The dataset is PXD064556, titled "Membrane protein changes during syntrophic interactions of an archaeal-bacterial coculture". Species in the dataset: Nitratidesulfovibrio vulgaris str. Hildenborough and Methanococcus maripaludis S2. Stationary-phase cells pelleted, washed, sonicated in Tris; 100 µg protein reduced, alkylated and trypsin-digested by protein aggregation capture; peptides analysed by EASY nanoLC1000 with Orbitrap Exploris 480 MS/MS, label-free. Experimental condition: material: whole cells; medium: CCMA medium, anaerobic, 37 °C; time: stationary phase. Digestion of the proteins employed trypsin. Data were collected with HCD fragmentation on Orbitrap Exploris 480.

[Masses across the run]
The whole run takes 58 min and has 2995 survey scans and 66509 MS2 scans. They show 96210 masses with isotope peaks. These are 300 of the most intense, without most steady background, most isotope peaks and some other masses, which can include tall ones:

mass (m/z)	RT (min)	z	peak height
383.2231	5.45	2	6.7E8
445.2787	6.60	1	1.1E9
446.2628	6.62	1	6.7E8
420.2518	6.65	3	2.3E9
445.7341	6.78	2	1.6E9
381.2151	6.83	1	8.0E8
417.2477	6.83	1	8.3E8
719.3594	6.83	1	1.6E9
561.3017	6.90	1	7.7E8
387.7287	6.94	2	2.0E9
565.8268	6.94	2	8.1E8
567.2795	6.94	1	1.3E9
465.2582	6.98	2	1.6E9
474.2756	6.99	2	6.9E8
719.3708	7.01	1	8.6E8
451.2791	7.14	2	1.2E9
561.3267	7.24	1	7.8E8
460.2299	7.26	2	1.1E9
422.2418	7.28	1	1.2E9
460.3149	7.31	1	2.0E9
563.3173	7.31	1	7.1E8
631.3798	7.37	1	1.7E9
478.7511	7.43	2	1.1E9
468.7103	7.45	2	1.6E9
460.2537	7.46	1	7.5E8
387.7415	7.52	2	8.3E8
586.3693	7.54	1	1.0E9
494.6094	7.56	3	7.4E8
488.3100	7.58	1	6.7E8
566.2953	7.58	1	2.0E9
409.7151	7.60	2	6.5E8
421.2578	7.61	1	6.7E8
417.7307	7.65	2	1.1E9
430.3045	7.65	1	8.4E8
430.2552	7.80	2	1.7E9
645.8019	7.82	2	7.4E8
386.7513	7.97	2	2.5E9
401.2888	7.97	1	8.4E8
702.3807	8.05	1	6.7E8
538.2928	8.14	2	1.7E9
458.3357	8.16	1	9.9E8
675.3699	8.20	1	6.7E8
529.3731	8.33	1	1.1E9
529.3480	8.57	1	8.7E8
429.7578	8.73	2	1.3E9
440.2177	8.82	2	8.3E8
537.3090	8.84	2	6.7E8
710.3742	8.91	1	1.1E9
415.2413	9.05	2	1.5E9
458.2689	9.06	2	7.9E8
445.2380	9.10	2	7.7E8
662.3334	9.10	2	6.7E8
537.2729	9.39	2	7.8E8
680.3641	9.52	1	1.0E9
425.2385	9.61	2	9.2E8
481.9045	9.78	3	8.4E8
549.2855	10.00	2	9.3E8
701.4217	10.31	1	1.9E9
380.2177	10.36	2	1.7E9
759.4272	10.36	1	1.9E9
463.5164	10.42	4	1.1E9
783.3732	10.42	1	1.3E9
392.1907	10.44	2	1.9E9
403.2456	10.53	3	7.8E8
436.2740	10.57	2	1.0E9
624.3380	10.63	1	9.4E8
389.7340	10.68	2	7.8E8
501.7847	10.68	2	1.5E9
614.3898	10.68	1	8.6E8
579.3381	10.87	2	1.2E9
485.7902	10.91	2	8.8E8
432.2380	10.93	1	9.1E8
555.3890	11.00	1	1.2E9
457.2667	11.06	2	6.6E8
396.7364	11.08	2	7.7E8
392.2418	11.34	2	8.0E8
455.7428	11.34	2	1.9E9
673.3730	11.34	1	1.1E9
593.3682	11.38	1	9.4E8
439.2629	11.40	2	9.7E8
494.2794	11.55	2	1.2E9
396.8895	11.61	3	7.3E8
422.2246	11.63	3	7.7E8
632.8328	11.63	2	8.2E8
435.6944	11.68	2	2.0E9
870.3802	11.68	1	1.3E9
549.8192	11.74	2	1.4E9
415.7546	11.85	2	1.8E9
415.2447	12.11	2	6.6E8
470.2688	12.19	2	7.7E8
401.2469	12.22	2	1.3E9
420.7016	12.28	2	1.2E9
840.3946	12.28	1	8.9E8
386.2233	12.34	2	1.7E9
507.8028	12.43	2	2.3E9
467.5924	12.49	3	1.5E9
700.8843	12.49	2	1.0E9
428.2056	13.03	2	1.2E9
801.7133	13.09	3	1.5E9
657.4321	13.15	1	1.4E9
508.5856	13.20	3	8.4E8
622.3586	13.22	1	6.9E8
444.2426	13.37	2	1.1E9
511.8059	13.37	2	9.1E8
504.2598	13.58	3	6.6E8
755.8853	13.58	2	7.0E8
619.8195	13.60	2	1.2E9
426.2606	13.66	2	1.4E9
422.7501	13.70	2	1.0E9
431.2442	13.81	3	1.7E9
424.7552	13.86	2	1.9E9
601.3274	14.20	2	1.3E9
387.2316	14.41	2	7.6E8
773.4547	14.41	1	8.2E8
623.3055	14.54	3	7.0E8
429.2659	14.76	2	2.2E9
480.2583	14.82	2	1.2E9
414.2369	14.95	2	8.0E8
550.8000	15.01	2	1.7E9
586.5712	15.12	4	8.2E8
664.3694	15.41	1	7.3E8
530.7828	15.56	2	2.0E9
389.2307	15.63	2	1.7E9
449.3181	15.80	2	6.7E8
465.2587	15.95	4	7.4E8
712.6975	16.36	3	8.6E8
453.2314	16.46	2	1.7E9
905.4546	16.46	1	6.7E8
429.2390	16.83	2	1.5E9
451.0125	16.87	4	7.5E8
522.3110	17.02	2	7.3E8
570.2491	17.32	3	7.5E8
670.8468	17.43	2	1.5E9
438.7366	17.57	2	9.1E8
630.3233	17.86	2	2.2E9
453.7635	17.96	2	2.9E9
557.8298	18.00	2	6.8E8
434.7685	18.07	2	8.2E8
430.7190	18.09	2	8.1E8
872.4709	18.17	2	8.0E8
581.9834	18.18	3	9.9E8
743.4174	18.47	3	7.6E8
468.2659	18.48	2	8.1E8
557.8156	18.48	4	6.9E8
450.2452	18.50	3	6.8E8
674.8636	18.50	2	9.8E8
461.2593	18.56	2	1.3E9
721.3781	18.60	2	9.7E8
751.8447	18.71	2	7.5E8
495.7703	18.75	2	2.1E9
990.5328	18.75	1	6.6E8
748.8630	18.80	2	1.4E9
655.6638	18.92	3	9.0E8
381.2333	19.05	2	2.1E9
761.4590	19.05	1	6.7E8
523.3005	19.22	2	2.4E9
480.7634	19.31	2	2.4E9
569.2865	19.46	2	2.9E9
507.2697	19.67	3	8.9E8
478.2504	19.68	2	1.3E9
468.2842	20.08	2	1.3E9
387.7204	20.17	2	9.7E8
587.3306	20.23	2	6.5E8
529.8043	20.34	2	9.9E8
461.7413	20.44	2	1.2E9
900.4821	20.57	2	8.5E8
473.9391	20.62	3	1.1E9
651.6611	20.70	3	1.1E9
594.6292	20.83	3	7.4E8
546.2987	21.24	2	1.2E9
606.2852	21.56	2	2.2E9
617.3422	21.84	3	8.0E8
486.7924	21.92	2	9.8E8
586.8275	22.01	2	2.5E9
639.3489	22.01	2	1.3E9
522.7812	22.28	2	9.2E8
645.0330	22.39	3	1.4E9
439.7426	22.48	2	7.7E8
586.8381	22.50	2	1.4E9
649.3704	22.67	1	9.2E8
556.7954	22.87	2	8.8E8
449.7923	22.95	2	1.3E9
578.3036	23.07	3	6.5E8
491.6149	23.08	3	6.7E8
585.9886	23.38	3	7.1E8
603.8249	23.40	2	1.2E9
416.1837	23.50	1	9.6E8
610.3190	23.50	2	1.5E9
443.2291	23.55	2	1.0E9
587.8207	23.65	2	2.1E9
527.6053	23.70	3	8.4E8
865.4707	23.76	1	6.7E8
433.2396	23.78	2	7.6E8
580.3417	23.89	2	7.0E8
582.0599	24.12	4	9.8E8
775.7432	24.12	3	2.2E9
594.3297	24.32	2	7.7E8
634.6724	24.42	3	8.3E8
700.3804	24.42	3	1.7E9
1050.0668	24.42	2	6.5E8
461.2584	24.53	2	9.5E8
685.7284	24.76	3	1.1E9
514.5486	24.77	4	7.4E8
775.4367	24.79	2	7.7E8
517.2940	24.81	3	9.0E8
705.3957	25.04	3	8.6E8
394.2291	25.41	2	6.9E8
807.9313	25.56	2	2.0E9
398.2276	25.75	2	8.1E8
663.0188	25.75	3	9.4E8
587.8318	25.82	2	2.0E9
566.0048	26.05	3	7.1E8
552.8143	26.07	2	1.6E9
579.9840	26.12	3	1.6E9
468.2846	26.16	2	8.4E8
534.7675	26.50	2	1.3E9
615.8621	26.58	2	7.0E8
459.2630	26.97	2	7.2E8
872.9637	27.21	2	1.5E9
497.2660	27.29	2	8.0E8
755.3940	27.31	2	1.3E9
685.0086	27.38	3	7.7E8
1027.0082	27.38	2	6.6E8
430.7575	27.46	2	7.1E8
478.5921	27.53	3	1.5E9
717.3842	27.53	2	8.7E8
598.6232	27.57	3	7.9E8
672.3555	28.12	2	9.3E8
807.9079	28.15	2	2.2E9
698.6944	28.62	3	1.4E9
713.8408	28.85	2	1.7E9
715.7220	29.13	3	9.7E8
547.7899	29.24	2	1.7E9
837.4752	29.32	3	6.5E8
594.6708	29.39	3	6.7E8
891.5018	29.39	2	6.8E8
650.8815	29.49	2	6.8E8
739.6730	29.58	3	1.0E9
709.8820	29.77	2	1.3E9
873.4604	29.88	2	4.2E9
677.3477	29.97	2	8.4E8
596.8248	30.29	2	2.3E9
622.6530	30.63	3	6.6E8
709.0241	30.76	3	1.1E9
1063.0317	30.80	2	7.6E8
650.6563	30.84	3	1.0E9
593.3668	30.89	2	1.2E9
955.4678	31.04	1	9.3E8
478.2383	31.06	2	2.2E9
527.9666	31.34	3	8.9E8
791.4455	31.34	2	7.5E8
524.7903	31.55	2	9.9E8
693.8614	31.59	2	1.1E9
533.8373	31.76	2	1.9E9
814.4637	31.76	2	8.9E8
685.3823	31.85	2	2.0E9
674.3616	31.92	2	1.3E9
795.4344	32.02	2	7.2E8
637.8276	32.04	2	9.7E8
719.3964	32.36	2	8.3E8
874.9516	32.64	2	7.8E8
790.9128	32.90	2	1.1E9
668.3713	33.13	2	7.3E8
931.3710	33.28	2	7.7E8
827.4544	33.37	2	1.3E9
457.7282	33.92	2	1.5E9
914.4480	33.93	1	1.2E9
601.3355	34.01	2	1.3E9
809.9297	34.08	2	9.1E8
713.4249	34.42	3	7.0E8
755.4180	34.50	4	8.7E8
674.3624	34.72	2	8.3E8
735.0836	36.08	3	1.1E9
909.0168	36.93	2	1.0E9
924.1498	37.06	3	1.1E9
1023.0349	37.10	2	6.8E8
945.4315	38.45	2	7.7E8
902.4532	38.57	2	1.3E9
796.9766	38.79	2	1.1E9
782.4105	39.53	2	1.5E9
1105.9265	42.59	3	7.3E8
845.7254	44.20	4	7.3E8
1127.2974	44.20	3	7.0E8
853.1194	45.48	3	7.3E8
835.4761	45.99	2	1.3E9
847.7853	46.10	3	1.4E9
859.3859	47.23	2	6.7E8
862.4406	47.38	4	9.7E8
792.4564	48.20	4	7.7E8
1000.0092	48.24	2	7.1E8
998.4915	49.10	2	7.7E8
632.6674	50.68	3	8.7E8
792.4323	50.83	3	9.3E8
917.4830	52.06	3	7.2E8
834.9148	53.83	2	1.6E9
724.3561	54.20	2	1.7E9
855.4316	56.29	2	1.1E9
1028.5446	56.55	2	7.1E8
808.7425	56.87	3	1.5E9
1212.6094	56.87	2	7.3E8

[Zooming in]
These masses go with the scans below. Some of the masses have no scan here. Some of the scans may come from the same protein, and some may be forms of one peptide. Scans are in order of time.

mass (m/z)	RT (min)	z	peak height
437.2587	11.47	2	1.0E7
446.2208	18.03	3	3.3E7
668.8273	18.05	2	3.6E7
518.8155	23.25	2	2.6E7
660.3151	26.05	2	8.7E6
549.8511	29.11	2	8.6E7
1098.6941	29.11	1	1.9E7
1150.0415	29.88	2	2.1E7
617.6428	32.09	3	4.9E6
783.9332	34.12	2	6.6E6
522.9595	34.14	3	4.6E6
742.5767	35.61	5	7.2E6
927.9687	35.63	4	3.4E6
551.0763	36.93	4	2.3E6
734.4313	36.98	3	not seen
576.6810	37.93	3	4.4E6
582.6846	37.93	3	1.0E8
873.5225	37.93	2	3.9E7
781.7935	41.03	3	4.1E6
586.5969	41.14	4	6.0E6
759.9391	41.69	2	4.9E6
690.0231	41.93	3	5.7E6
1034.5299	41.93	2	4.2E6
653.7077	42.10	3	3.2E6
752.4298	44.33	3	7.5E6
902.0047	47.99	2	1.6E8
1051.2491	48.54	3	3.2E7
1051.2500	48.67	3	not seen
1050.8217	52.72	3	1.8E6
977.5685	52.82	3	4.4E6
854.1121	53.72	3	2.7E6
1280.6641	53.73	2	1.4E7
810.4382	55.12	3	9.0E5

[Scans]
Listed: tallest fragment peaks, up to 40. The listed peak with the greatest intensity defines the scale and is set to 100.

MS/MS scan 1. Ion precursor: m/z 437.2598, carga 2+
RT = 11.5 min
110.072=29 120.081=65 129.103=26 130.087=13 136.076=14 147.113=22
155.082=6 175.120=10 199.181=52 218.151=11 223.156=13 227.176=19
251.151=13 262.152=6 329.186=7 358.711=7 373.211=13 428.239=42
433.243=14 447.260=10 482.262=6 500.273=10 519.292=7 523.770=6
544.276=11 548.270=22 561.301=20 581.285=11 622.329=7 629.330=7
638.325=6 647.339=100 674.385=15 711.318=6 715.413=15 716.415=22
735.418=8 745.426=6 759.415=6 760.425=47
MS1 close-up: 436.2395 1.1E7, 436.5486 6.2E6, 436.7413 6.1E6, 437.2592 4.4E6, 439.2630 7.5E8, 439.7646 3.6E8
Fragment ions: 129.103 y1-H2O, 130.087 y1-NH3, 147.113 y1, 199.181 a2, 218.151 y2, 227.176 b2, 433.243 y4, 548.270 y5, 629.330 y6-H2O, 647.339 y6, 760.425 y7
Match: ILVDNTAK
How sure: firm
Source protein: Metallo-beta-lactamase domain-containing protein (MMP0581, Q6LZP3, Methanococcus maripaludis)

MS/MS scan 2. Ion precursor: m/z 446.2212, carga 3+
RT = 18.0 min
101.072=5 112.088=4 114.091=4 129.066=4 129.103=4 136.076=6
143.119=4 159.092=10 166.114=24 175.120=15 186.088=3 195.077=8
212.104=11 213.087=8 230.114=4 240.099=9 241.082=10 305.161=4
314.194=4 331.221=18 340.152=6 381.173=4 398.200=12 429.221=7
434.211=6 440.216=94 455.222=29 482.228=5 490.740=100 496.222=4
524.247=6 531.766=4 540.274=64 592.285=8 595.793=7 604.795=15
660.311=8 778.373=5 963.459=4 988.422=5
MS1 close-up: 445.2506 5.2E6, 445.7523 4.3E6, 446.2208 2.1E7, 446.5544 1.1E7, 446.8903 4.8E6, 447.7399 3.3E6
Fragment ions: 101.072 a1, 112.088 imm(R-NH3), 136.076 imm(Y), 159.092 imm(W), 166.114 y2++, 175.120 y1, 186.088 internal-AN, 230.114 a2, 240.099 b2-H2O, 241.082 b2-NH3, 305.161 y4++, 314.194 y2-NH3, 331.221 y2, 340.152 b3-NH3, 398.200 y5++, 429.221 y3-NH3, 440.216 precursor-H2O+++, 455.222 y6++, 482.228 y7-NH3++, 490.740 y7++, 524.247 b5-H2O, 531.766 y8-NH3++, 540.274 y8++, 592.285 y4-NH3, 595.793 y9-H2O++, 604.795 y9++, 778.373 y5-NH3, 988.422 b8-H2O
Match: QEVANWYDRR
How sure: firm
Source protein: LL-diaminopimelate aminotransferase (dapL, Q72BI1, Nitratidesulfovibrio vulgaris)

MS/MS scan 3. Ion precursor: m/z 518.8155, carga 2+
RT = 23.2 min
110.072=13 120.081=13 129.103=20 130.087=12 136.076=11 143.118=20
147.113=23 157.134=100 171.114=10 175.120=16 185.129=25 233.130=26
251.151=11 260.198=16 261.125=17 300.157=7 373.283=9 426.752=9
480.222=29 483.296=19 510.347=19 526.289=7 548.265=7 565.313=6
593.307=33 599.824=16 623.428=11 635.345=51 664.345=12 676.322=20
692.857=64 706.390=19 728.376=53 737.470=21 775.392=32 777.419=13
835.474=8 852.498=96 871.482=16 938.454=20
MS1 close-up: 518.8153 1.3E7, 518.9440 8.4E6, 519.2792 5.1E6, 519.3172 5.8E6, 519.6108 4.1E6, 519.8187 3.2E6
Fragment ions: 110.072 imm(H), 129.103 y1-H2O, 130.087 y1-NH3, 147.113 y1, 157.134 a2, 185.129 b2, 251.151 internal-LH, 260.198 y2, 300.157 b3, 373.283 y3, 426.752 y7++, 480.222 internal-DNLH, 483.296 y8++, 510.347 y4, 623.428 y5, 664.345 b6, 737.470 y6, 835.474 y7-NH3, 852.498 y7
Match: ALDNLHILK
How sure: firm
Source protein: Cell shape-determining protein MreB (mreB-1, Q72DZ0, Nitratidesulfovibrio vulgaris)

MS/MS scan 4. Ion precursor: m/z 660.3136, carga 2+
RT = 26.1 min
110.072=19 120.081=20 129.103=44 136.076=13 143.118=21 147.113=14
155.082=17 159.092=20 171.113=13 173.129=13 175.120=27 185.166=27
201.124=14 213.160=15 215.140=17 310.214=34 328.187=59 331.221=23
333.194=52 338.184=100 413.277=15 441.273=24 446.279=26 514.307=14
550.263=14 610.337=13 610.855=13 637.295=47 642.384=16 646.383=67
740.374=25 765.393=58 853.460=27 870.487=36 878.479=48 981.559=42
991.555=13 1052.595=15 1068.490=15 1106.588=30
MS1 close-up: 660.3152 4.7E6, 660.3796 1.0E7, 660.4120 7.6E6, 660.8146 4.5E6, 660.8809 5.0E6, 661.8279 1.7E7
Fragment ions: 136.076 imm(Y), 159.092 imm(W), 175.120 y1, 331.221 y2
Match: [Gln->pyro-Glu]-QEVANWYDRR
How sure: tentative
Source protein: LL-diaminopimelate aminotransferase (dapL, Q72BI1, Nitratidesulfovibrio vulgaris), if the peptide is right
Apparently also in the isolation window: VLDILKSPDYR, charge 2, m/z 659.88; its peaks: 213.160 b2, 328.187 b3, 338.184 y2, 441.273 b4, 550.263 y4, 637.295 y5, 765.393 y6, 878.479 y7, 981.559 b9, 991.555 y8, 1106.588 y9

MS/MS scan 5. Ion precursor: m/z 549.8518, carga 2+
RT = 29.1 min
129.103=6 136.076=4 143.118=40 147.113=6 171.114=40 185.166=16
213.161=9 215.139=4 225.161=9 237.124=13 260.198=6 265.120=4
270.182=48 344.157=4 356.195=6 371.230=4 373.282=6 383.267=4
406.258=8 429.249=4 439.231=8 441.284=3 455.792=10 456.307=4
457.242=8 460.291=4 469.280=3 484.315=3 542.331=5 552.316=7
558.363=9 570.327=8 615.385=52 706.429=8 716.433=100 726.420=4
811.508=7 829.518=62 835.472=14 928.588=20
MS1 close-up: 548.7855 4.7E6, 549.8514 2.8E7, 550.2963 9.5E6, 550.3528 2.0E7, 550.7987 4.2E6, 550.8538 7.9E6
Fragment ions: 129.103 y1-H2O, 143.118 a2, 147.113 y1, 171.114 b2, 185.166 internal-IV-CO, 213.161 internal-IV, 215.139 internal-LT, 260.198 y2, 270.182 b3, 371.230 internal-VLTG, 373.282 y3, 383.267 b4, 406.258 y9-H2O++, 455.792 y10-H2O++, 484.315 b5, 558.363 y6, 615.385 y7, 716.433 y8, 726.420 b9, 811.508 y9-H2O, 829.518 y9, 928.588 y10
Match: GIVLTGGGALLK
How sure: firm
Source protein: Cell shape-determining protein MreB (mreB-1, Q72DZ0, Nitratidesulfovibrio vulgaris)

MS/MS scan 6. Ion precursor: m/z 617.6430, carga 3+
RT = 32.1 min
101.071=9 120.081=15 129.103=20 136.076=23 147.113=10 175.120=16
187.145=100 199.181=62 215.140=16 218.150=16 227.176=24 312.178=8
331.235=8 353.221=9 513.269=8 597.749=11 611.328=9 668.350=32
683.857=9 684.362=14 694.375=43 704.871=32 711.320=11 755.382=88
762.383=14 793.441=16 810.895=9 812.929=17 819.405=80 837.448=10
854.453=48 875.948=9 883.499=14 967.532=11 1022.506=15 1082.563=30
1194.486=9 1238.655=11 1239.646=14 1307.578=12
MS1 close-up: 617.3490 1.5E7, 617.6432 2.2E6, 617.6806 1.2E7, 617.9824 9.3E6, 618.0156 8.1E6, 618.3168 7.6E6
Fragment ions: 101.071 imm(Q), 120.081 imm(F), 136.076 imm(Y), 175.120 y1, 513.269 y9-H2O++, 694.375 y6, 711.320 b6, 793.441 y7
Match: PANHQYPSYVGMLAFR
How sure: fair
Source protein: LL-diaminopimelate aminotransferase (dapL, Q72BI1, Nitratidesulfovibrio vulgaris), if the peptide is right

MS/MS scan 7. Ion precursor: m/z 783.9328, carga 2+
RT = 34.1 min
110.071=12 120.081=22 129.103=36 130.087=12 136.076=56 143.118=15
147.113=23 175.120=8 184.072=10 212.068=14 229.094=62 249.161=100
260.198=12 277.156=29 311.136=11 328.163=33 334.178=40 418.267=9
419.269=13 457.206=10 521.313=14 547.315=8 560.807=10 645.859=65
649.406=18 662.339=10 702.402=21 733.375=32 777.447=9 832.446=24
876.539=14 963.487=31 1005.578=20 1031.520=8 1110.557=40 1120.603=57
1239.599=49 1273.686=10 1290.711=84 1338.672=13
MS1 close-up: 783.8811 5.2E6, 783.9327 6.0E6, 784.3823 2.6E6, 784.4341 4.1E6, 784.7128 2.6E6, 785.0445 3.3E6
Fragment ions: 120.081 imm(F), 129.103 y1-H2O, 130.087 y1-NH3, 136.076 imm(Y), 147.113 y1, 249.161 a2, 260.198 y2, 277.156 b2, 334.178 b3, 521.313 y4, 560.807 y9++, 645.859 y11++, 649.406 y5, 702.402 y12++, 876.539 y7, 1005.578 y8, 1120.603 y9, 1273.686 y11-NH3, 1290.711 y11
Match: YIGIDENIKNFLK
How sure: firm
Source protein: Metallo-beta-lactamase domain-containing protein (MMP0581, Q6LZP3, Methanococcus maripaludis)
Apparently also in the isolation window: NNVEFMVADEASLK, charge 2, m/z 783.88; its peaks: 229.094 b2, 328.163 b3, 418.267 y4, 457.206 b4, 547.315 y5, 662.339 y6, 733.375 y7, 832.446 y8, 963.487 y9, 1110.557 y10, 1239.599 y11, 1338.672 y12

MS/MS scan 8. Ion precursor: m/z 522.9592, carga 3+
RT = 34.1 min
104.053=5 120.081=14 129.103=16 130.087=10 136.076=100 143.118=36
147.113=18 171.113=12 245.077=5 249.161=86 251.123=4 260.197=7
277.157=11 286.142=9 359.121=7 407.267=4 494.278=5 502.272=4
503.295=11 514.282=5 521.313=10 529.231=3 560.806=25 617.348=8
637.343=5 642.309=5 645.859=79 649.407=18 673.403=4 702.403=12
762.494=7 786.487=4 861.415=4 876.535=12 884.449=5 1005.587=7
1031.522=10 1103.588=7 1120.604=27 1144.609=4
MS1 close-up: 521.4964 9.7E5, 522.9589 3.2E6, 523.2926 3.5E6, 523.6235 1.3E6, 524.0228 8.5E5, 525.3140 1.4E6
Same neutral mass as scan 7, in a different charge state and at about the same time. Shared peaks include that scan's y4, y5, y7, y8, y9, y9++, y11++ and y12++.
Fragment ions: 120.081 imm(F), 129.103 y1-H2O, 130.087 y1-NH3, 136.076 imm(Y), 143.118 internal-IG-CO, 147.113 y1, 171.113 internal-IG, 245.077 internal-DE, 249.161 a2, 260.197 y2, 277.157 b2, 286.142 internal-GID, 359.121 internal-DEN, 407.267 y3, 503.295 y8++, 521.313 y4, 560.806 y9++, 617.348 y10++, 637.343 y11-NH3++, 645.859 y11++, 649.407 y5, 702.403 y12++, 762.494 y6, 876.535 y7, 1005.587 y8, 1103.588 y9-NH3, 1120.604 y9
Match: YIGIDENIKNFLK
How sure: firm
Source protein: Metallo-beta-lactamase domain-containing protein (MMP0581, Q6LZP3, Methanococcus maripaludis)

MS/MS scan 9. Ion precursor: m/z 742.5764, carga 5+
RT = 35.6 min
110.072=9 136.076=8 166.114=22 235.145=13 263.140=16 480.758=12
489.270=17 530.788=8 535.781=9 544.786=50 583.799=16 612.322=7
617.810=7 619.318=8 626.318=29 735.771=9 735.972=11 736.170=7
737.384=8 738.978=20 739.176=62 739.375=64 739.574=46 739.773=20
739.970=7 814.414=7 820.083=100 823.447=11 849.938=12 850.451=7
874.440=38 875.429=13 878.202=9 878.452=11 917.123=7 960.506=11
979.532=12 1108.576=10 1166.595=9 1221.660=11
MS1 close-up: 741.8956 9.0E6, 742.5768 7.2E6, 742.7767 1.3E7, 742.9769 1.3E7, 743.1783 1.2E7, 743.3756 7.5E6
Fragment ions: 110.072 imm(H), 136.076 imm(Y), 166.114 y2++, 235.145 internal-YV-CO, 263.140 internal-YV, 480.758 b9++, 535.781 b10-H2O++, 544.786 b10++, 617.810 b11-NH3++, 626.318 b11++, 738.978 precursor-H2O^5, 739.176 precursor-NH3^5, 739.375 precursor-NH3^5 M+1, 739.574 precursor-NH3^5 M+2, 739.773 precursor-NH3^5 M+3, 820.083 y20+++, 823.447 b8, 874.440 y21+++, 917.123 y22+++, 960.506 b9
Match: EAIARPANHQYPSYVGMLAFRQEVANWYDRR
How sure: tentative
Source protein: LL-diaminopimelate aminotransferase (dapL, Q72BI1, Nitratidesulfovibrio vulgaris), if the peptide is right

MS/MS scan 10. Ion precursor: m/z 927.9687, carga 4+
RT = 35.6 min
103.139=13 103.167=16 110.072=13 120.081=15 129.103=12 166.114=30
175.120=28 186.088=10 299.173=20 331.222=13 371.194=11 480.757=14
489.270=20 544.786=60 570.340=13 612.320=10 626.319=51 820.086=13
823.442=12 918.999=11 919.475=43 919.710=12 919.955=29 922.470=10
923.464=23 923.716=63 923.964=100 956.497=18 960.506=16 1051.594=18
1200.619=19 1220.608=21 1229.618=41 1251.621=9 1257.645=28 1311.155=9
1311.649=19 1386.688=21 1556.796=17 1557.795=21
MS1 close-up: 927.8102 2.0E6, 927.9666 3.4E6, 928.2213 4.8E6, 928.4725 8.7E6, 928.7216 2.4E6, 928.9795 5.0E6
Relative to scan 2, this peptide measures about 2372.20 Da heavier. The peaks in common include scan 2's y1, y2 and y2++.
Fragment ions: 110.072 imm(H), 120.081 imm(F), 166.114 y2++, 175.120 y1, 186.088 internal-AN, 331.222 y2, 480.757 b9++, 544.786 b10++, 626.319 b11++, 820.086 y20+++, 823.442 b8, 923.464 precursor-H2O++++, 923.716 precursor-NH3++++, 923.964 precursor-NH3++++ M+1, 960.506 b9, 1220.608 y20-H2O++, 1229.618 y20++, 1251.621 b11, 1311.155 y21++, 1311.649 y21++ M+1
Match: EAIARPANHQYPSYVGMLAFRQEVANWYDRR
How sure: tentative
Source protein: LL-diaminopimelate aminotransferase (dapL, Q72BI1, Nitratidesulfovibrio vulgaris), if the peptide is right

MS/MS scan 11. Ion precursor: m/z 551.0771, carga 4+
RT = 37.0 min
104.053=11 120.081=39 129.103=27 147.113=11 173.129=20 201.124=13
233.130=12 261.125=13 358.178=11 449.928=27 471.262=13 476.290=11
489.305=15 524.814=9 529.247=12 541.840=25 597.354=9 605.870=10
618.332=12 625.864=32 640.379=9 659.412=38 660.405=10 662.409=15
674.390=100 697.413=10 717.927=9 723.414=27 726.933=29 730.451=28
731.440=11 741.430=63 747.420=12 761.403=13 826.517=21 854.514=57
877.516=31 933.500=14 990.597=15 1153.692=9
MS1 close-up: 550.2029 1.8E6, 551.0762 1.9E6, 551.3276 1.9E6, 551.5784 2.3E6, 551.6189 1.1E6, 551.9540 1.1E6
Fragment ions: 120.081 imm(F), 129.103 y1-H2O, 147.113 y1, 233.130 internal-PY-CO, 261.125 internal-PY, 358.178 internal-PPY, 449.928 y12+++, 471.262 internal-LPPY, 476.290 b9++, 489.305 y4, 524.814 b10++, 618.332 internal-PPYLF, 625.864 y11++, 640.379 b6, 659.412 y6, 674.390 y12++, 723.414 b7-H2O, 730.451 y7, 741.430 b7, 826.517 a8, 854.514 b8, 877.516 y8, 990.597 y9
Match: LADRLATLPPYLFAGIDKVK
How sure: firm
Source protein: LL-diaminopimelate aminotransferase (dapL, Q72BI1, Nitratidesulfovibrio vulgaris)

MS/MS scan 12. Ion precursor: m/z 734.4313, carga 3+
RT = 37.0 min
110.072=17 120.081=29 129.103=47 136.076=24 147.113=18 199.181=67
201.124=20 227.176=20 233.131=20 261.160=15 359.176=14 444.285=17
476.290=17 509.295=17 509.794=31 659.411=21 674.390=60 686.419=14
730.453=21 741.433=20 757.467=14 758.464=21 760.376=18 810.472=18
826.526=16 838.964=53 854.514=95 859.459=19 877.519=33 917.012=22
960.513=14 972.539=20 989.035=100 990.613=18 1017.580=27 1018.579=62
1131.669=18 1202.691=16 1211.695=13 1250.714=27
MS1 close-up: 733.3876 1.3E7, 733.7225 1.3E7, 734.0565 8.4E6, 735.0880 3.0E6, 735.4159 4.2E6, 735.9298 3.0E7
Same neutral mass as scan 11, at another charge and at about the same time. The peaks in common include scan 11's b8, b9++, y1, y6, y7, y8, y9 and y12++.
Fragment ions: 120.081 imm(F), 129.103 y1-H2O, 136.076 imm(Y), 147.113 y1, 476.290 b9++, 659.411 y6, 674.390 y12++, 730.453 y7, 741.433 b7, 854.514 b8, 877.519 y8, 990.613 y9, 1211.695 b11, 1250.714 y11
Match: LADRLATLPPYLFAGIDKVK
How sure: good
Source protein: LL-diaminopimelate aminotransferase (dapL, Q72BI1, Nitratidesulfovibrio vulgaris)

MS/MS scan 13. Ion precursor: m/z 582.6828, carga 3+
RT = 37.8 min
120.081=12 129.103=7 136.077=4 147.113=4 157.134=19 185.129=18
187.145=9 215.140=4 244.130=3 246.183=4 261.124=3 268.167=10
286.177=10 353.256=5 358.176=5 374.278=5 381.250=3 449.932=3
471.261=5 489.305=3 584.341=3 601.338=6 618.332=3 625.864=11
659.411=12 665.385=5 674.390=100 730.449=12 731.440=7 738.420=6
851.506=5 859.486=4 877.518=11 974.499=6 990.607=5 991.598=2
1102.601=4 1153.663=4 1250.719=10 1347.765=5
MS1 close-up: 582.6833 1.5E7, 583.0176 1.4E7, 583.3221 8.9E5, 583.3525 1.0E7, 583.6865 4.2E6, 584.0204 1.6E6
Relative to scan 12, the neutral mass is about 455.25 Da lighter. The peaks in common include that scan's y1, y6, y7, y8, y9, y11 and y12++.
Fragment ions: 120.081 imm(F), 129.103 y1-H2O, 136.077 imm(Y), 147.113 y1, 157.134 a2, 185.129 b2, 187.145 internal-TL-CO, 215.140 internal-TL, 244.130 internal-DK, 246.183 y2, 261.124 internal-PY, 268.167 b3-H2O, 286.177 b3, 358.176 internal-PPY, 374.278 y3, 381.250 b4-H2O, 471.261 internal-LPPY, 489.305 y4, 618.332 internal-PPYLF, 625.864 y11++, 659.411 y6, 665.385 y12-H2O++, 674.390 y12++, 730.449 y7, 738.420 b7-H2O, 851.506 b8-H2O, 877.518 y8, 990.607 y9, 1153.663 y10, 1250.719 y11, 1347.765 y12
Match: LATLPPYLFAGIDKVK
How sure: firm
Source protein: LL-diaminopimelate aminotransferase (dapL, Q72BI1, Nitratidesulfovibrio vulgaris)

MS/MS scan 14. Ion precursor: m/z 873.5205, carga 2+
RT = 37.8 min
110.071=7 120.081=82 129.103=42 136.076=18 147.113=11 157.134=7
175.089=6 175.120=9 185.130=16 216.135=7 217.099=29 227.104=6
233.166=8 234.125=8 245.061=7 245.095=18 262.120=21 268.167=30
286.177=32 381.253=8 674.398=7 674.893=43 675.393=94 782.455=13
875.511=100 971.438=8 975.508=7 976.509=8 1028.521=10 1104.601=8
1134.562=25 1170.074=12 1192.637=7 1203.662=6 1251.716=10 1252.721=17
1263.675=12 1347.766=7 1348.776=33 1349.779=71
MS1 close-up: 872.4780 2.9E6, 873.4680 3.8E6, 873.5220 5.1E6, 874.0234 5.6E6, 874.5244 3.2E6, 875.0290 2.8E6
Same neutral mass as scan 13, in a different charge state and at about the same time. The peaks in common include scan 13's b2, b3, y1, y12 and y12++.
Fragment ions: 120.081 imm(F), 129.103 y1-H2O, 136.076 imm(Y), 147.113 y1, 157.134 a2, 185.130 b2, 268.167 b3-H2O, 286.177 b3, 381.253 b4-H2O, 674.398 y12++, 1347.766 y12
Match: LATLPPYLFAGIDKVK
How sure: good
Source protein: LL-diaminopimelate aminotransferase (dapL, Q72BI1, Nitratidesulfovibrio vulgaris)

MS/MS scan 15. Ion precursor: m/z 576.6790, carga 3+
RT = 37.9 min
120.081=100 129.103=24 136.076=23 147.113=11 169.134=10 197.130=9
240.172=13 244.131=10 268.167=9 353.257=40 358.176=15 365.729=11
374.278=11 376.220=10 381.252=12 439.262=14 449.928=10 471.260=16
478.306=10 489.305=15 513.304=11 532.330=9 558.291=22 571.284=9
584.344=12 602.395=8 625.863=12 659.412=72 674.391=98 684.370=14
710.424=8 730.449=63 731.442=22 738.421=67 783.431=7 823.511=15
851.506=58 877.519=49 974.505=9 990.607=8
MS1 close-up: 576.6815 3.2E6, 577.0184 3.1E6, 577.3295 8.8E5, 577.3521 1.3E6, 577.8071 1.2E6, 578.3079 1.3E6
Relative to scan 14, the neutral mass is about 18.01 Da lighter. The peaks in common include scan 14's y1 and y12++. Shifted by that mass: that scan's b3 to 268.167.
Fragment ions: 120.081 imm(F), 129.103 y1-H2O, 136.076 imm(Y), 147.113 y1, 169.134 internal-T[Dehydrated]L-CO, 197.130 internal-T[Dehydrated]L, 240.172 a3, 244.131 internal-DK, 268.167 b3, 353.257 a4, 358.176 internal-PPY, 365.729 y7++, 374.278 y3, 381.252 b4, 439.262 y8++, 471.260 internal-LPPY, 478.306 b5, 489.305 y4, 602.395 y5, 625.863 y11++, 659.412 y6, 674.391 y12++, 710.424 a7, 730.449 y7, 738.421 b7, 823.511 a8, 851.506 b8, 877.519 y8, 990.607 y9
Match: LAT[Dehydrated]LPPYLFAGIDKVK
How sure: good
Source protein: LL-diaminopimelate aminotransferase (dapL, Q72BI1, Nitratidesulfovibrio vulgaris)

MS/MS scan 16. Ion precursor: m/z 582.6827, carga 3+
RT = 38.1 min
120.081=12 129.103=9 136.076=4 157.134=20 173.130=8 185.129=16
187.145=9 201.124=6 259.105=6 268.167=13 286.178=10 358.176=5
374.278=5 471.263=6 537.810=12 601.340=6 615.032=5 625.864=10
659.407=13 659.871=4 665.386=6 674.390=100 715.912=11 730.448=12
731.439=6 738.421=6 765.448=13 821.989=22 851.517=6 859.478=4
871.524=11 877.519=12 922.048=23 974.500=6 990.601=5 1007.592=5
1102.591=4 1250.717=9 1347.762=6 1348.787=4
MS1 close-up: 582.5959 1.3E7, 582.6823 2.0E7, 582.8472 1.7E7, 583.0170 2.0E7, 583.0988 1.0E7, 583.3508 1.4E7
Same neutral mass as scan 14, at another charge and at about the same time. Shared peaks include that scan's b2, b3, y12 and y12++.
Fragment ions: 120.081 imm(F), 129.103 y1-H2O, 136.076 imm(Y), 157.134 a2, 185.129 b2, 268.167 b3-H2O, 286.178 b3, 358.176 internal-PPY, 374.278 y3, 471.263 internal-LPPY, 625.864 y11++, 659.407 y6, 665.386 y12-H2O++, 674.390 y12++, 730.448 y7, 738.421 b7-H2O, 877.519 y8, 990.601 y9, 1250.717 y11, 1347.762 y12
Match: LATLPPYLFAGIDKVK
How sure: firm
Source protein: LL-diaminopimelate aminotransferase (dapL, Q72BI1, Nitratidesulfovibrio vulgaris)

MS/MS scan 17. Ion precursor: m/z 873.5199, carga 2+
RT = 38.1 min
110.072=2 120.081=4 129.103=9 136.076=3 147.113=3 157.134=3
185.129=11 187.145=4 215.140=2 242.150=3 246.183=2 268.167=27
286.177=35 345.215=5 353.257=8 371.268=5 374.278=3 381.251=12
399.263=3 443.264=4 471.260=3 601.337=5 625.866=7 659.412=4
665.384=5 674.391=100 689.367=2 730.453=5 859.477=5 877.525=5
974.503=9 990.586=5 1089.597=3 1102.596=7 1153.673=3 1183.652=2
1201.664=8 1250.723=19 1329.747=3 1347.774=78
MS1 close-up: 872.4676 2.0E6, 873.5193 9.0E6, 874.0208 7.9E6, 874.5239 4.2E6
The same neutral mass as scan 16, at another charge and at about the same time. The peaks in common include scan 16's y3, y6, y7, y8, y11, y11++, y12 and y12++.
Fragment ions: 120.081 imm(F), 129.103 y1-H2O, 136.076 imm(Y), 147.113 y1, 157.134 a2, 185.129 b2, 187.145 internal-TL-CO, 215.140 internal-TL, 242.150 internal-AGI, 246.183 y2, 268.167 b3-H2O, 286.177 b3, 371.268 a4, 374.278 y3, 381.251 b4-H2O, 399.263 b4, 471.260 internal-LPPY, 625.866 y11++, 659.412 y6, 665.384 y12-H2O++, 674.391 y12++, 689.367 internal-PPYLFA, 730.453 y7, 877.525 y8, 1153.673 y10, 1250.723 y11, 1347.774 y12
Match: LATLPPYLFAGIDKVK
How sure: firm
Source protein: LL-diaminopimelate aminotransferase (dapL, Q72BI1, Nitratidesulfovibrio vulgaris)

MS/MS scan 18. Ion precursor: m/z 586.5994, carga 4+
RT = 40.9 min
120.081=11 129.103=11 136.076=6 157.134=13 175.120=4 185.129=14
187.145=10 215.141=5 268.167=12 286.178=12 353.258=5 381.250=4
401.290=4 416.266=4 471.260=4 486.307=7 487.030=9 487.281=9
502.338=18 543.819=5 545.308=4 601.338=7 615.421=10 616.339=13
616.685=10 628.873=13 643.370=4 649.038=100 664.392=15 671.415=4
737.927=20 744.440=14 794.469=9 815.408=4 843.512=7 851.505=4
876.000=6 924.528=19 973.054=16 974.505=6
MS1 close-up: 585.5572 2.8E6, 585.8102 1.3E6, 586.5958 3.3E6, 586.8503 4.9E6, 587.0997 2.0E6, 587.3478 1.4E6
Relative to scan 13, the neutral mass is about 597.34 Da heavier. Recurring here: scan 13's b2 and b3. Moved by the same mass, divided by the ion's charge: scan 13's y1 to 744.440 (y7 here), y2 to 843.512 (y8 here), y11++ to 924.528 (y17++ here), y12++ to 973.054 (y18++ here).
Fragment ions: 120.081 imm(F), 136.076 imm(Y), 157.134 a2, 175.120 y1, 185.129 b2, 187.145 internal-TL-CO, 215.141 internal-TL, 268.167 b3-H2O, 286.178 b3, 381.250 b4-H2O, 416.266 y4, 471.260 internal-LPPY, 486.307 y9++, 543.819 y10++, 545.308 y5, 616.339 y6, 616.685 y17+++, 628.873 y12++, 643.370 b18+++, 649.038 y18+++, 664.392 y13++, 737.927 y14++, 744.440 y7, 794.469 y15++, 843.512 y8, 851.505 b8-H2O, 876.000 y16++, 924.528 y17++, 973.054 y18++
Match: LATLPPYLFAGIDKVKAEVAAR
How sure: good
Source protein: LL-diaminopimelate aminotransferase (dapL, Q72BI1, Nitratidesulfovibrio vulgaris)

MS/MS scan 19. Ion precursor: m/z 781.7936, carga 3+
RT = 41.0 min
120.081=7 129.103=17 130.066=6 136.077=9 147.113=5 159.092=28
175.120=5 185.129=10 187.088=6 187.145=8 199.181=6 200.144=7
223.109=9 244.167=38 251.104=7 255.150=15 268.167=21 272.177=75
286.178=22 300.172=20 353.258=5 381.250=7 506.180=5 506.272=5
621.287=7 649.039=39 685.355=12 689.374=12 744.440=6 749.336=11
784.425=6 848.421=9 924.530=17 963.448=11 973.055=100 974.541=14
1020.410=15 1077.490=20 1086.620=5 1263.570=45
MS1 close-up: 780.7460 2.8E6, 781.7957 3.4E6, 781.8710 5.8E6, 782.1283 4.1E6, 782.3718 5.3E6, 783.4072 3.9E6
The same neutral mass as scan 18, at another charge and at about the same time. Recurring here: scan 18's b2, b3, y1, y7, y17++ and y18++.
Fragment ions: 120.081 imm(F), 136.077 imm(Y), 175.120 y1, 185.129 b2, 268.167 b3-H2O, 286.178 b3, 381.250 b4-H2O, 689.374 internal-PPYLFA, 744.440 y7, 924.530 y17++, 973.055 y18++
Match: LATLPPYLFAGIDKVKAEVAAR
How sure: good
Source protein: LL-diaminopimelate aminotransferase (dapL, Q72BI1, Nitratidesulfovibrio vulgaris)
Apparently also in the isolation window: WIWNDVQDFDPK, charge 2, m/z 781.87; its peaks: 147.113 y1, 244.167 y2, 300.172 b2, 621.287 y5, 848.421 y7, 963.448 y8, 1077.490 y9, 1263.570 y10

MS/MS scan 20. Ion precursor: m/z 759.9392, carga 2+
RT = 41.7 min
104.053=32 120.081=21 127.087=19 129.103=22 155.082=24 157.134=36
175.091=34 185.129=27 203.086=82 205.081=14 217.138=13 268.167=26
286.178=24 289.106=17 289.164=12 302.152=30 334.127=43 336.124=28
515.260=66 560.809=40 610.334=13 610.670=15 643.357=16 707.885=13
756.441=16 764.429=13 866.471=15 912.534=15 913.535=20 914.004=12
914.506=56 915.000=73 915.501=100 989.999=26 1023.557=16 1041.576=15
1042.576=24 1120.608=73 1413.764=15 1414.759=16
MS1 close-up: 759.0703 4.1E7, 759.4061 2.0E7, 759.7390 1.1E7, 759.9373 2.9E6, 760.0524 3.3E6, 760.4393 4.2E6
Relative to scan 17, this peptide measures about 227.16 Da lighter. The peaks in common include that scan's b2 and b3. Moved by the same mass, divided by the ion's charge: scan 17's y11 to 1023.557 (y9 here), y12 to 1120.608 (y10 here), y12++ to 560.809 (y10++ here).
Fragment ions: 120.081 imm(F), 129.103 y1-H2O, 157.134 a2, 185.129 b2, 268.167 b3-H2O, 286.178 b3, 560.809 y10++, 756.441 b7, 1023.557 y9, 1120.608 y10
Match: LATLPPYLFAGIDK
How sure: good
Source protein: LL-diaminopimelate aminotransferase (dapL, Q72BI1, Nitratidesulfovibrio vulgaris)
Apparently also in the isolation window: AMMIPGFLGSNIEGVLKPENR, charge 3, m/z 758.40; its peaks: 203.086 b2, 289.164 y2, 334.127 b3, 515.260 y4, 643.357 y5, 912.534 y8, 1041.576 y9

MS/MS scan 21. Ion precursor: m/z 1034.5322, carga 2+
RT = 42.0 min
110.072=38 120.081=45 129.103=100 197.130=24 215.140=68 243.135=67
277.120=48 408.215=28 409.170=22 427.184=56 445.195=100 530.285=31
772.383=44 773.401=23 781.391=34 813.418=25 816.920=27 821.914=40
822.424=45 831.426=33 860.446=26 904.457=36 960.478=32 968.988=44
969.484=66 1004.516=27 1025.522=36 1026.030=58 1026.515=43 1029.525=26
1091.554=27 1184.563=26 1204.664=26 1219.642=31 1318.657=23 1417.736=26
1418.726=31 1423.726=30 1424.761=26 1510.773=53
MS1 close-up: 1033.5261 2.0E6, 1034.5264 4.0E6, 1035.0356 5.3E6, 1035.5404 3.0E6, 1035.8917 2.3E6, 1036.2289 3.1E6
Fragment ions: 110.072 imm(H), 120.081 imm(F), 215.140 a2, 243.135 b2, 277.120 internal-FE, 408.215 y3, 427.184 b4-H2O, 445.195 b4, 772.383 b15-H2O++, 781.391 b15++, 821.914 b16-H2O++, 904.457 b17++, 960.478 b9-NH3, 968.988 b18++, 969.484 b18++ M+1, 1025.522 precursor-H2O++, 1026.030 precursor-H2O++ M+1, 1091.554 y10, 1219.642 y11, 1318.657 b12, 1417.736 b13, 1423.726 y13, 1510.773 y14
Match: ELSDISGFKFGHVGSVFEI
How sure: firm
Source protein: Metallo-beta-lactamase domain-containing protein (MMP0581, Q6LZP3, Methanococcus maripaludis)

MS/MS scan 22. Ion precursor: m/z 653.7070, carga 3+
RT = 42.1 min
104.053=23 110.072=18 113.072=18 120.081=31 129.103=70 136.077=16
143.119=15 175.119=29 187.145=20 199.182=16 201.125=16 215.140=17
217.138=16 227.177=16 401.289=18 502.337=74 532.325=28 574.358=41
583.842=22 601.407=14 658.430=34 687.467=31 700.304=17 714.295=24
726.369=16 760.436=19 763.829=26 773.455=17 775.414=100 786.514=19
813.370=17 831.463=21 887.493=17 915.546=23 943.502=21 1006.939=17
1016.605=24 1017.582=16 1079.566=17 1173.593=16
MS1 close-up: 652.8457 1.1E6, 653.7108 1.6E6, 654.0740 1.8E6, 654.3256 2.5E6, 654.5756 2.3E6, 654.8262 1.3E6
Fragment ions: 120.081 imm(F), 129.103 y1-H2O, 574.358 y6, 583.842 y12-H2O++, 775.414 b7, 786.514 y8, 915.546 y9, 943.502 b9, 1016.605 y10, 1173.593 b11
Match: RFGVSLDPATEVIGLIGSK
How sure: good
Source protein: LL-diaminopimelate aminotransferase (dapL, Q72BI1, Nitratidesulfovibrio vulgaris)

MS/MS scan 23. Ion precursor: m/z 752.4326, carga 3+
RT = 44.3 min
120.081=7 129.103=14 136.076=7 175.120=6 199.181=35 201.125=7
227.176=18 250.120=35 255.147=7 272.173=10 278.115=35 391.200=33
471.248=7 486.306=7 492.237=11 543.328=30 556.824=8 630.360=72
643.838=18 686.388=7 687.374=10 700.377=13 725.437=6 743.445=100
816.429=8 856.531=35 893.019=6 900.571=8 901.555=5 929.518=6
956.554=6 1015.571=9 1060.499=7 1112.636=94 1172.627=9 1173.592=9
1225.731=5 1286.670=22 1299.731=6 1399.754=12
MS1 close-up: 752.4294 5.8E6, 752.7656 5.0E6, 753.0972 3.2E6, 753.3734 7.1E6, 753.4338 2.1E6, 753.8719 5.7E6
Fragment ions: 120.081 imm(F), 175.120 y1, 199.181 a2, 201.125 internal-IS, 227.176 b2, 255.147 y2-NH3, 272.173 y2, 471.248 b4, 486.306 y4, 543.328 y5, 630.360 y6, 643.838 b11++, 700.377 b12++, 725.437 y7-H2O, 743.445 y7, 856.531 y8, 893.019 y16++, 956.554 b8, 1172.627 b10, 1286.670 b11, 1299.731 y12, 1399.754 b12
Match: LIEDPFKISENLIISGTIPR
How sure: firm
Source protein: Metallo-beta-lactamase domain-containing protein (MMP0581, Q6LZP3, Methanococcus maripaludis)

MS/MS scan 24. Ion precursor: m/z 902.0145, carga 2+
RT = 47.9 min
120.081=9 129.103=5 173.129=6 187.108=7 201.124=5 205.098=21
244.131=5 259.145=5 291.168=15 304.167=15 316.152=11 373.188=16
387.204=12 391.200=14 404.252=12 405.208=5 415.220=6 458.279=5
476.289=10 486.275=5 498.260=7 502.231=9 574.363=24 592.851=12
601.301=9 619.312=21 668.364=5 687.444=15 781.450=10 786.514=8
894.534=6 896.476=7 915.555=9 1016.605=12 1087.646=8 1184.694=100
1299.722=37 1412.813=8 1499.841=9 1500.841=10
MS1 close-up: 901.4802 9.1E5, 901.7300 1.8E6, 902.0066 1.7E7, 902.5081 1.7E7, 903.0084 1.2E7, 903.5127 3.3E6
Relative to scan 22, the neutral mass is about 156.08 Da lighter. Recurring here: scan 22's y6, y8, y9 and y10.
Fragment ions: 120.081 imm(F), 129.103 y1-H2O, 173.129 internal-SL-CO, 187.108 internal-VS, 201.124 internal-SL, 205.098 b2, 244.131 internal-GVS, 291.168 y3, 304.167 b3, 316.152 internal-SLD, 373.188 b4-H2O, 391.200 b4, 404.252 y4, 415.220 internal-VSLD, 458.279 y9++, 486.275 b5-H2O, 498.260 internal-PATEV, 574.363 y6, 592.851 y12++, 601.301 b6-H2O, 619.312 b6, 687.444 y7, 786.514 y8, 915.555 y9, 1016.605 y10, 1087.646 y11, 1184.694 y12, 1299.722 y13, 1412.813 y14, 1499.841 y15, 1500.841 y15 M+1
Match: FGVSLDPATEVIGLIGSK
How sure: good
Source protein: LL-diaminopimelate aminotransferase (dapL, Q72BI1, Nitratidesulfovibrio vulgaris)

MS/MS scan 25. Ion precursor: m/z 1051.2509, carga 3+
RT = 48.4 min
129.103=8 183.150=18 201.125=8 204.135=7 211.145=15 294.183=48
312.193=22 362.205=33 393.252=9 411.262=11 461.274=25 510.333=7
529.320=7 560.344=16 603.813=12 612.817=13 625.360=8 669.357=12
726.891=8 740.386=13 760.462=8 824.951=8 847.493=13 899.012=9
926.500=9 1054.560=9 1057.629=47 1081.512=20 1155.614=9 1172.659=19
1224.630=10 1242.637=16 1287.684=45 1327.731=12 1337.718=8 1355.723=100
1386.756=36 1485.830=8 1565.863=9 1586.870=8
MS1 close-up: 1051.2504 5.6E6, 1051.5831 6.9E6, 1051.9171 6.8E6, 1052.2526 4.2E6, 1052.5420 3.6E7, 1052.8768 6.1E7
Fragment ions: 129.103 y1-H2O, 183.150 internal-LP-CO, 201.125 internal-SL, 204.135 y2, 211.145 internal-LP, 294.183 internal-PIT-H2O, 312.193 internal-PIT, 362.205 y4, 411.262 internal-SLPI, 461.274 y5, 510.333 internal-PITVV, 529.320 y11++, 560.344 y6, 612.817 b11-H2O++, 625.360 internal-PITVVD, 669.357 b12-H2O++, 726.891 b13++, 760.462 y8, 824.951 b15-H2O++, 847.493 y9, 899.012 y18++, 1054.560 b9, 1057.629 y11, 1155.614 b10, 1172.659 y12, 1224.630 b11-H2O, 1242.637 b11, 1287.684 y13, 1327.731 a12, 1337.718 b12-H2O, 1355.723 b12, 1386.756 y14, 1485.830 y15, 1565.863 b14, 1586.870 y16
Match: GLDQLLREETSLPITVVDDPLSTVVVGTGK
How sure: firm
Source protein: Cell shape-determining protein MreB (mreB-1, Q72DZ0, Nitratidesulfovibrio vulgaris)

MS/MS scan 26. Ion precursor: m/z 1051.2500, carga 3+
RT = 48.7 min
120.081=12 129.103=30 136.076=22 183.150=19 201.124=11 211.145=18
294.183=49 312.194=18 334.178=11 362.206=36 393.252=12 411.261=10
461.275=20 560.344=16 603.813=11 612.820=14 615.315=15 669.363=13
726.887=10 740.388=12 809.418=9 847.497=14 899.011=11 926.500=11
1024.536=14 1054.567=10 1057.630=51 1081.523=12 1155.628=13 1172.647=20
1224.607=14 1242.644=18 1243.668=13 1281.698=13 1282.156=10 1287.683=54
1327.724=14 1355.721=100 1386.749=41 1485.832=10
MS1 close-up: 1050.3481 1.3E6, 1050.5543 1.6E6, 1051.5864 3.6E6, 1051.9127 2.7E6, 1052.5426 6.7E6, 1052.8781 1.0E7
Same precursor as scan 25 and at about the same time. Recurring here: that scan's y6, y9, y11, y12, y13, y14, y15 and y18++.
Fragment ions: 129.103 y1-H2O, 183.150 internal-LP-CO, 201.124 internal-SL, 211.145 internal-LP, 294.183 internal-PIT-H2O, 312.194 internal-PIT, 362.206 y4, 411.261 internal-SLPI, 461.275 y5, 560.344 y6, 612.820 b11-H2O++, 669.363 b12-H2O++, 726.887 b13++, 847.497 y9, 899.011 y18++, 1054.567 b9, 1057.630 y11, 1155.628 y12-NH3, 1172.647 y12, 1224.607 b11-H2O, 1242.644 b11, 1287.683 y13, 1327.724 a12, 1355.721 b12, 1386.749 y14, 1485.832 y15
Match: GLDQLLREETSLPITVVDDPLSTVVVGTGK
How sure: good
Source protein: Cell shape-determining protein MreB (mreB-1, Q72DZ0, Nitratidesulfovibrio vulgaris)

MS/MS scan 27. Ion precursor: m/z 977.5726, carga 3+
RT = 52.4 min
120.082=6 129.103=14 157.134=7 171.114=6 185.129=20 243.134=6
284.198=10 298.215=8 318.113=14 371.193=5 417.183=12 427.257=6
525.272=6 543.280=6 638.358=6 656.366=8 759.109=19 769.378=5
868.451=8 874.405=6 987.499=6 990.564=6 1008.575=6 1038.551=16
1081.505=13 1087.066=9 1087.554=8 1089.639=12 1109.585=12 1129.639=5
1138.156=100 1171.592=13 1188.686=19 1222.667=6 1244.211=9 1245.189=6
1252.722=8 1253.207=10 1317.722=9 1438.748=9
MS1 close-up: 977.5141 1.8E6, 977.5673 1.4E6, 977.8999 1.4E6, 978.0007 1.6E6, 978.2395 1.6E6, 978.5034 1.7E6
Fragment ions: 129.103 y1-H2O, 157.134 a2, 171.114 internal-GI, 185.129 b2, 243.134 internal-LE, 298.215 b3, 371.193 internal-LEQ, 427.257 b4, 638.358 b6-H2O, 656.366 b6, 1089.639 y22++, 1129.639 y23-NH3++, 1138.156 y23++, 1188.686 y24++, 1244.211 y25-NH3++, 1252.722 y25++
Match: IALEQTPPELAADIVDRGIVLTGGGALLK
How sure: tentative
Source protein: Cell shape-determining protein MreB (mreB-1, Q72DZ0, Nitratidesulfovibrio vulgaris), if the peptide is right
Apparently also in the isolation window: DMAVVSEIAGIVTYAGETK, charge 2, m/z 977.51; its peaks: 318.113 b3, 417.183 b4, 769.378 y7, 868.451 y8, 1038.551 y10, 1109.585 y11, 1438.748 y14

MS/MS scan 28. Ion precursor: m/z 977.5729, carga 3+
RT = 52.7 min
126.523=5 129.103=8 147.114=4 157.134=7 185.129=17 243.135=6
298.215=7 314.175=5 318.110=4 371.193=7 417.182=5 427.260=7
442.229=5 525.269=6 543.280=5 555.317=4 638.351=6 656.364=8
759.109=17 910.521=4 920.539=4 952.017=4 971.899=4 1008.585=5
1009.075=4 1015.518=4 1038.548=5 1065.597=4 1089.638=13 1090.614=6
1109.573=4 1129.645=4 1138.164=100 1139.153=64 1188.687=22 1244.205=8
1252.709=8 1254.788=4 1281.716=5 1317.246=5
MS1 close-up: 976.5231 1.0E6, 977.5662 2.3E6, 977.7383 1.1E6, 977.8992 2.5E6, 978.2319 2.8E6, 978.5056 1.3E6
Fragment ions: 129.103 y1-H2O, 147.114 y1, 157.134 a2, 185.129 b2, 243.135 internal-LE, 298.215 b3, 314.175 internal-ALE, 371.193 internal-LEQ, 427.260 b4, 555.317 b5, 638.351 b6-H2O, 656.364 b6, 971.899 precursor-NH3+++, 1089.638 y22++, 1129.645 y23-NH3++, 1138.164 y23++, 1188.687 y24++, 1244.205 y25-NH3++, 1252.709 y25++, 1254.788 y13, 1317.246 y26++
Match: IALEQTPPELAADIVDRGIVLTGGGALLK
How sure: good
Source protein: Cell shape-determining protein MreB (mreB-1, Q72DZ0, Nitratidesulfovibrio vulgaris)

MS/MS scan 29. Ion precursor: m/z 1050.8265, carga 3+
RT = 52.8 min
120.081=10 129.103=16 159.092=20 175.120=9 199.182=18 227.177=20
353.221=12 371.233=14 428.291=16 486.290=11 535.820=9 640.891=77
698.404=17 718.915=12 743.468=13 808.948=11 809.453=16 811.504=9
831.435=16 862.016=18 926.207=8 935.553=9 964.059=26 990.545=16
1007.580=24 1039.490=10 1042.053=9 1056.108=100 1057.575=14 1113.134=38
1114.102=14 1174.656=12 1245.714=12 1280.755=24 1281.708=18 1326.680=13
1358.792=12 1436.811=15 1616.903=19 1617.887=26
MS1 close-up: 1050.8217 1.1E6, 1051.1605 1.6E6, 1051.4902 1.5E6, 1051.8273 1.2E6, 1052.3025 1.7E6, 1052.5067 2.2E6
Fragment ions: no assignments
Match: unidentified

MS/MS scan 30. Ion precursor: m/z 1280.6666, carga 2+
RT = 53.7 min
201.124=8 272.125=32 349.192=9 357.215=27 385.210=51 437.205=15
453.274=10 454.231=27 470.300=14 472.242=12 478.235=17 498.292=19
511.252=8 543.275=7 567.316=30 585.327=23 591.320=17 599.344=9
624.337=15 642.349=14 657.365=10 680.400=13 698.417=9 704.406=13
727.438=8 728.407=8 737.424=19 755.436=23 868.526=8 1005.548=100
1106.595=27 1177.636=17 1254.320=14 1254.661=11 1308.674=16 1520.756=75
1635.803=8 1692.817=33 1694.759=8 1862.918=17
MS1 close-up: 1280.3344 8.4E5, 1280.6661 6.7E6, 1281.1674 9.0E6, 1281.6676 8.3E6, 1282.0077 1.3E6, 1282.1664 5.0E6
Fragment ions: 201.124 internal-IS, 272.125 b3, 349.192 y3, 357.215 a4, 385.210 b4, 470.300 a5, 478.235 y4, 498.292 b5, 567.316 b6-H2O, 585.327 b6, 591.320 y5, 657.365 internal-PGFIIE, 680.400 b7-H2O, 698.417 b7, 704.406 y6, 727.438 a8, 737.424 b8-H2O, 755.436 b8, 868.526 b9, 1005.548 y9, 1106.595 y10, 1177.636 y11, 1308.674 y12, 1520.756 y14, 1635.803 y15, 1692.817 y16, 1862.918 y18
Match: GVDIISLGIGDPDMATPGFIIEAMK
How sure: firm
Source protein: LL-diaminopimelate aminotransferase (dapL, Q72BI1, Nitratidesulfovibrio vulgaris)

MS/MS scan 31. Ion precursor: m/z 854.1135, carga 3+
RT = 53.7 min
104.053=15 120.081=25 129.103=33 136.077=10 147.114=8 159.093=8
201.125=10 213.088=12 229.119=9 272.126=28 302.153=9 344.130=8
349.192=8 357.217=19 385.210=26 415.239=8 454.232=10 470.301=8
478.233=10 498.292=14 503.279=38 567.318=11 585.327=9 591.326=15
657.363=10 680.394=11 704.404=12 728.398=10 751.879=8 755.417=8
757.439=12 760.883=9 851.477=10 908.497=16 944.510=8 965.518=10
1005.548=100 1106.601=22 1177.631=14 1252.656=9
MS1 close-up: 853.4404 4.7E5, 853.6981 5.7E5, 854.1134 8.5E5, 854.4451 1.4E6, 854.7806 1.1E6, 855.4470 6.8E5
The same neutral mass as scan 30, at another charge and at about the same time. Recurring here: scan 30's b6, y3, y4, y5, y6, y9, y10 and y11.
Fragment ions: 104.053 imm(M), 120.081 imm(F), 129.103 a2, 147.114 y1, 201.125 internal-IS, 213.088 internal-DP, 229.119 internal-DI, 272.126 b3, 302.153 internal-PGF, 344.130 internal-PDM, 349.192 y3, 357.217 a4, 385.210 b4, 415.239 internal-PGFI, 470.301 a5, 478.233 y4, 498.292 b5, 503.279 y9++, 567.318 b6-H2O, 585.327 b6, 591.326 y5, 657.363 internal-PGFIIE, 680.394 b7-H2O, 704.404 y6, 751.879 y14-H2O++, 760.883 y14++, 851.477 y7, 908.497 y8, 1005.548 y9, 1106.601 y10, 1177.631 y11, 1252.656 b13
Match: GVDIISLGIGDPDMATPGFIIEAMK
How sure: firm
Source protein: LL-diaminopimelate aminotransferase (dapL, Q72BI1, Nitratidesulfovibrio vulgaris)

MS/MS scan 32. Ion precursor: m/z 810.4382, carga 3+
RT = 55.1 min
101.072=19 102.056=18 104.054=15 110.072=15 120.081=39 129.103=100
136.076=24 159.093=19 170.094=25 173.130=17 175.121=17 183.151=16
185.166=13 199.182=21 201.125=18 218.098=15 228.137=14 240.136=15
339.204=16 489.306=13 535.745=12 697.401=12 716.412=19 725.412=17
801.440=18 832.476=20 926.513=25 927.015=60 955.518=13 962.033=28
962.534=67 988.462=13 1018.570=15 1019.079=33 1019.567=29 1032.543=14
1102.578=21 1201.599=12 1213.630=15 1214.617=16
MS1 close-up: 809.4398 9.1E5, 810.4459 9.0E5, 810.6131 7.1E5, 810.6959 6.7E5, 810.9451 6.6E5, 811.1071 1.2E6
Fragment ions: no assignments
Match: unknown

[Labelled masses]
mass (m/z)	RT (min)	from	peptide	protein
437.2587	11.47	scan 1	ILVDNTAK	Metallo-beta-lactamase domain-containing protein (Q6LZP3)
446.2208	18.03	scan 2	QEVANWYDRR	dapL
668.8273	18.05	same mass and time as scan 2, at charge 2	QEVANWYDRR	dapL
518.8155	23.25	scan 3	ALDNLHILK	mreB-1
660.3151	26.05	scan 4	[Gln->pyro-Glu]-QEVANWYDRR (uncertain)	dapL, if the peptide is right
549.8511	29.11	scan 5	GIVLTGGGALLK	mreB-1
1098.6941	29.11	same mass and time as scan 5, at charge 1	GIVLTGGGALLK	mreB-1
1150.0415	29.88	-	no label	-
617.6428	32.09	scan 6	PANHQYPSYVGMLAFR (uncertain)	dapL, if the peptide is right
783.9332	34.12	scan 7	YIGIDENIKNFLK	Metallo-beta-lactamase domain-containing protein (Q6LZP3)
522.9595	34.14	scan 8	YIGIDENIKNFLK	Metallo-beta-lactamase domain-containing protein (Q6LZP3)
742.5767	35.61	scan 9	EAIARPANHQYPSYVGMLAFRQEVANWYDRR (uncertain)	dapL, if the peptide is right
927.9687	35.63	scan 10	EAIARPANHQYPSYVGMLAFRQEVANWYDRR (uncertain)	dapL, if the peptide is right
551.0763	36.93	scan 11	LADRLATLPPYLFAGIDKVK	dapL
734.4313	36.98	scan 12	LADRLATLPPYLFAGIDKVK	dapL
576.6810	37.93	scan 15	LAT[Dehydrated]LPPYLFAGIDKVK	dapL
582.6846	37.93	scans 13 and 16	LATLPPYLFAGIDKVK	dapL
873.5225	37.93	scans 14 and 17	LATLPPYLFAGIDKVK	dapL
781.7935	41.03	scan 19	LATLPPYLFAGIDKVKAEVAAR	dapL
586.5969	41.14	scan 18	LATLPPYLFAGIDKVKAEVAAR	dapL
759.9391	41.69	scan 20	LATLPPYLFAGIDK	dapL
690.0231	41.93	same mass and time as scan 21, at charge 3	ELSDISGFKFGHVGSVFEI	Metallo-beta-lactamase domain-containing protein (Q6LZP3)
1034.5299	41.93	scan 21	ELSDISGFKFGHVGSVFEI	Metallo-beta-lactamase domain-containing protein (Q6LZP3)
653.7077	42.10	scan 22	RFGVSLDPATEVIGLIGSK	dapL
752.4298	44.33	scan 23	LIEDPFKISENLIISGTIPR	Metallo-beta-lactamase domain-containing protein (Q6LZP3)
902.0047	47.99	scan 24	FGVSLDPATEVIGLIGSK	dapL
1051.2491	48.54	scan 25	GLDQLLREETSLPITVVDDPLSTVVVGTGK	mreB-1
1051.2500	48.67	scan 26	GLDQLLREETSLPITVVDDPLSTVVVGTGK	mreB-1
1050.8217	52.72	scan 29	no label	-
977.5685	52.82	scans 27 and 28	IALEQTPPELAADIVDRGIVLTGGGALLK	mreB-1
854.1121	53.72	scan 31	GVDIISLGIGDPDMATPGFIIEAMK	dapL
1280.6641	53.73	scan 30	GVDIISLGIGDPDMATPGFIIEAMK	dapL
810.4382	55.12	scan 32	no label	-

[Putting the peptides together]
- Scans 1, 7, 8, 21 and 23: 4 peptides of Metallo-beta-lactamase domain-containing protein (MMP0581, Q6LZP3, Methanococcus maripaludis). These scans cover residues 5-12, 103-115, 122-141 and 242-260 of its 260 residues.
- Scans 2, 11, 12, 13, 14, 15, 16, 17, 18, 19, 20, 22, 24, 30 and 31: 8 peptides of LL-diaminopimelate aminotransferase (dapL, Q72BI1, Nitratidesulfovibrio vulgaris). These scans cover residues 6-56 and 78-105 of its 388 residues. Scans 4, 6, 9 and 10 may belong here too.
- Scans 3, 5, 25, 26 and 28: 4 peptides of Cell shape-determining protein MreB (mreB-1, Q72DZ0, Nitratidesulfovibrio vulgaris). These scans cover residues 274-341 of its 346 residues. Scan 27 may belong here too.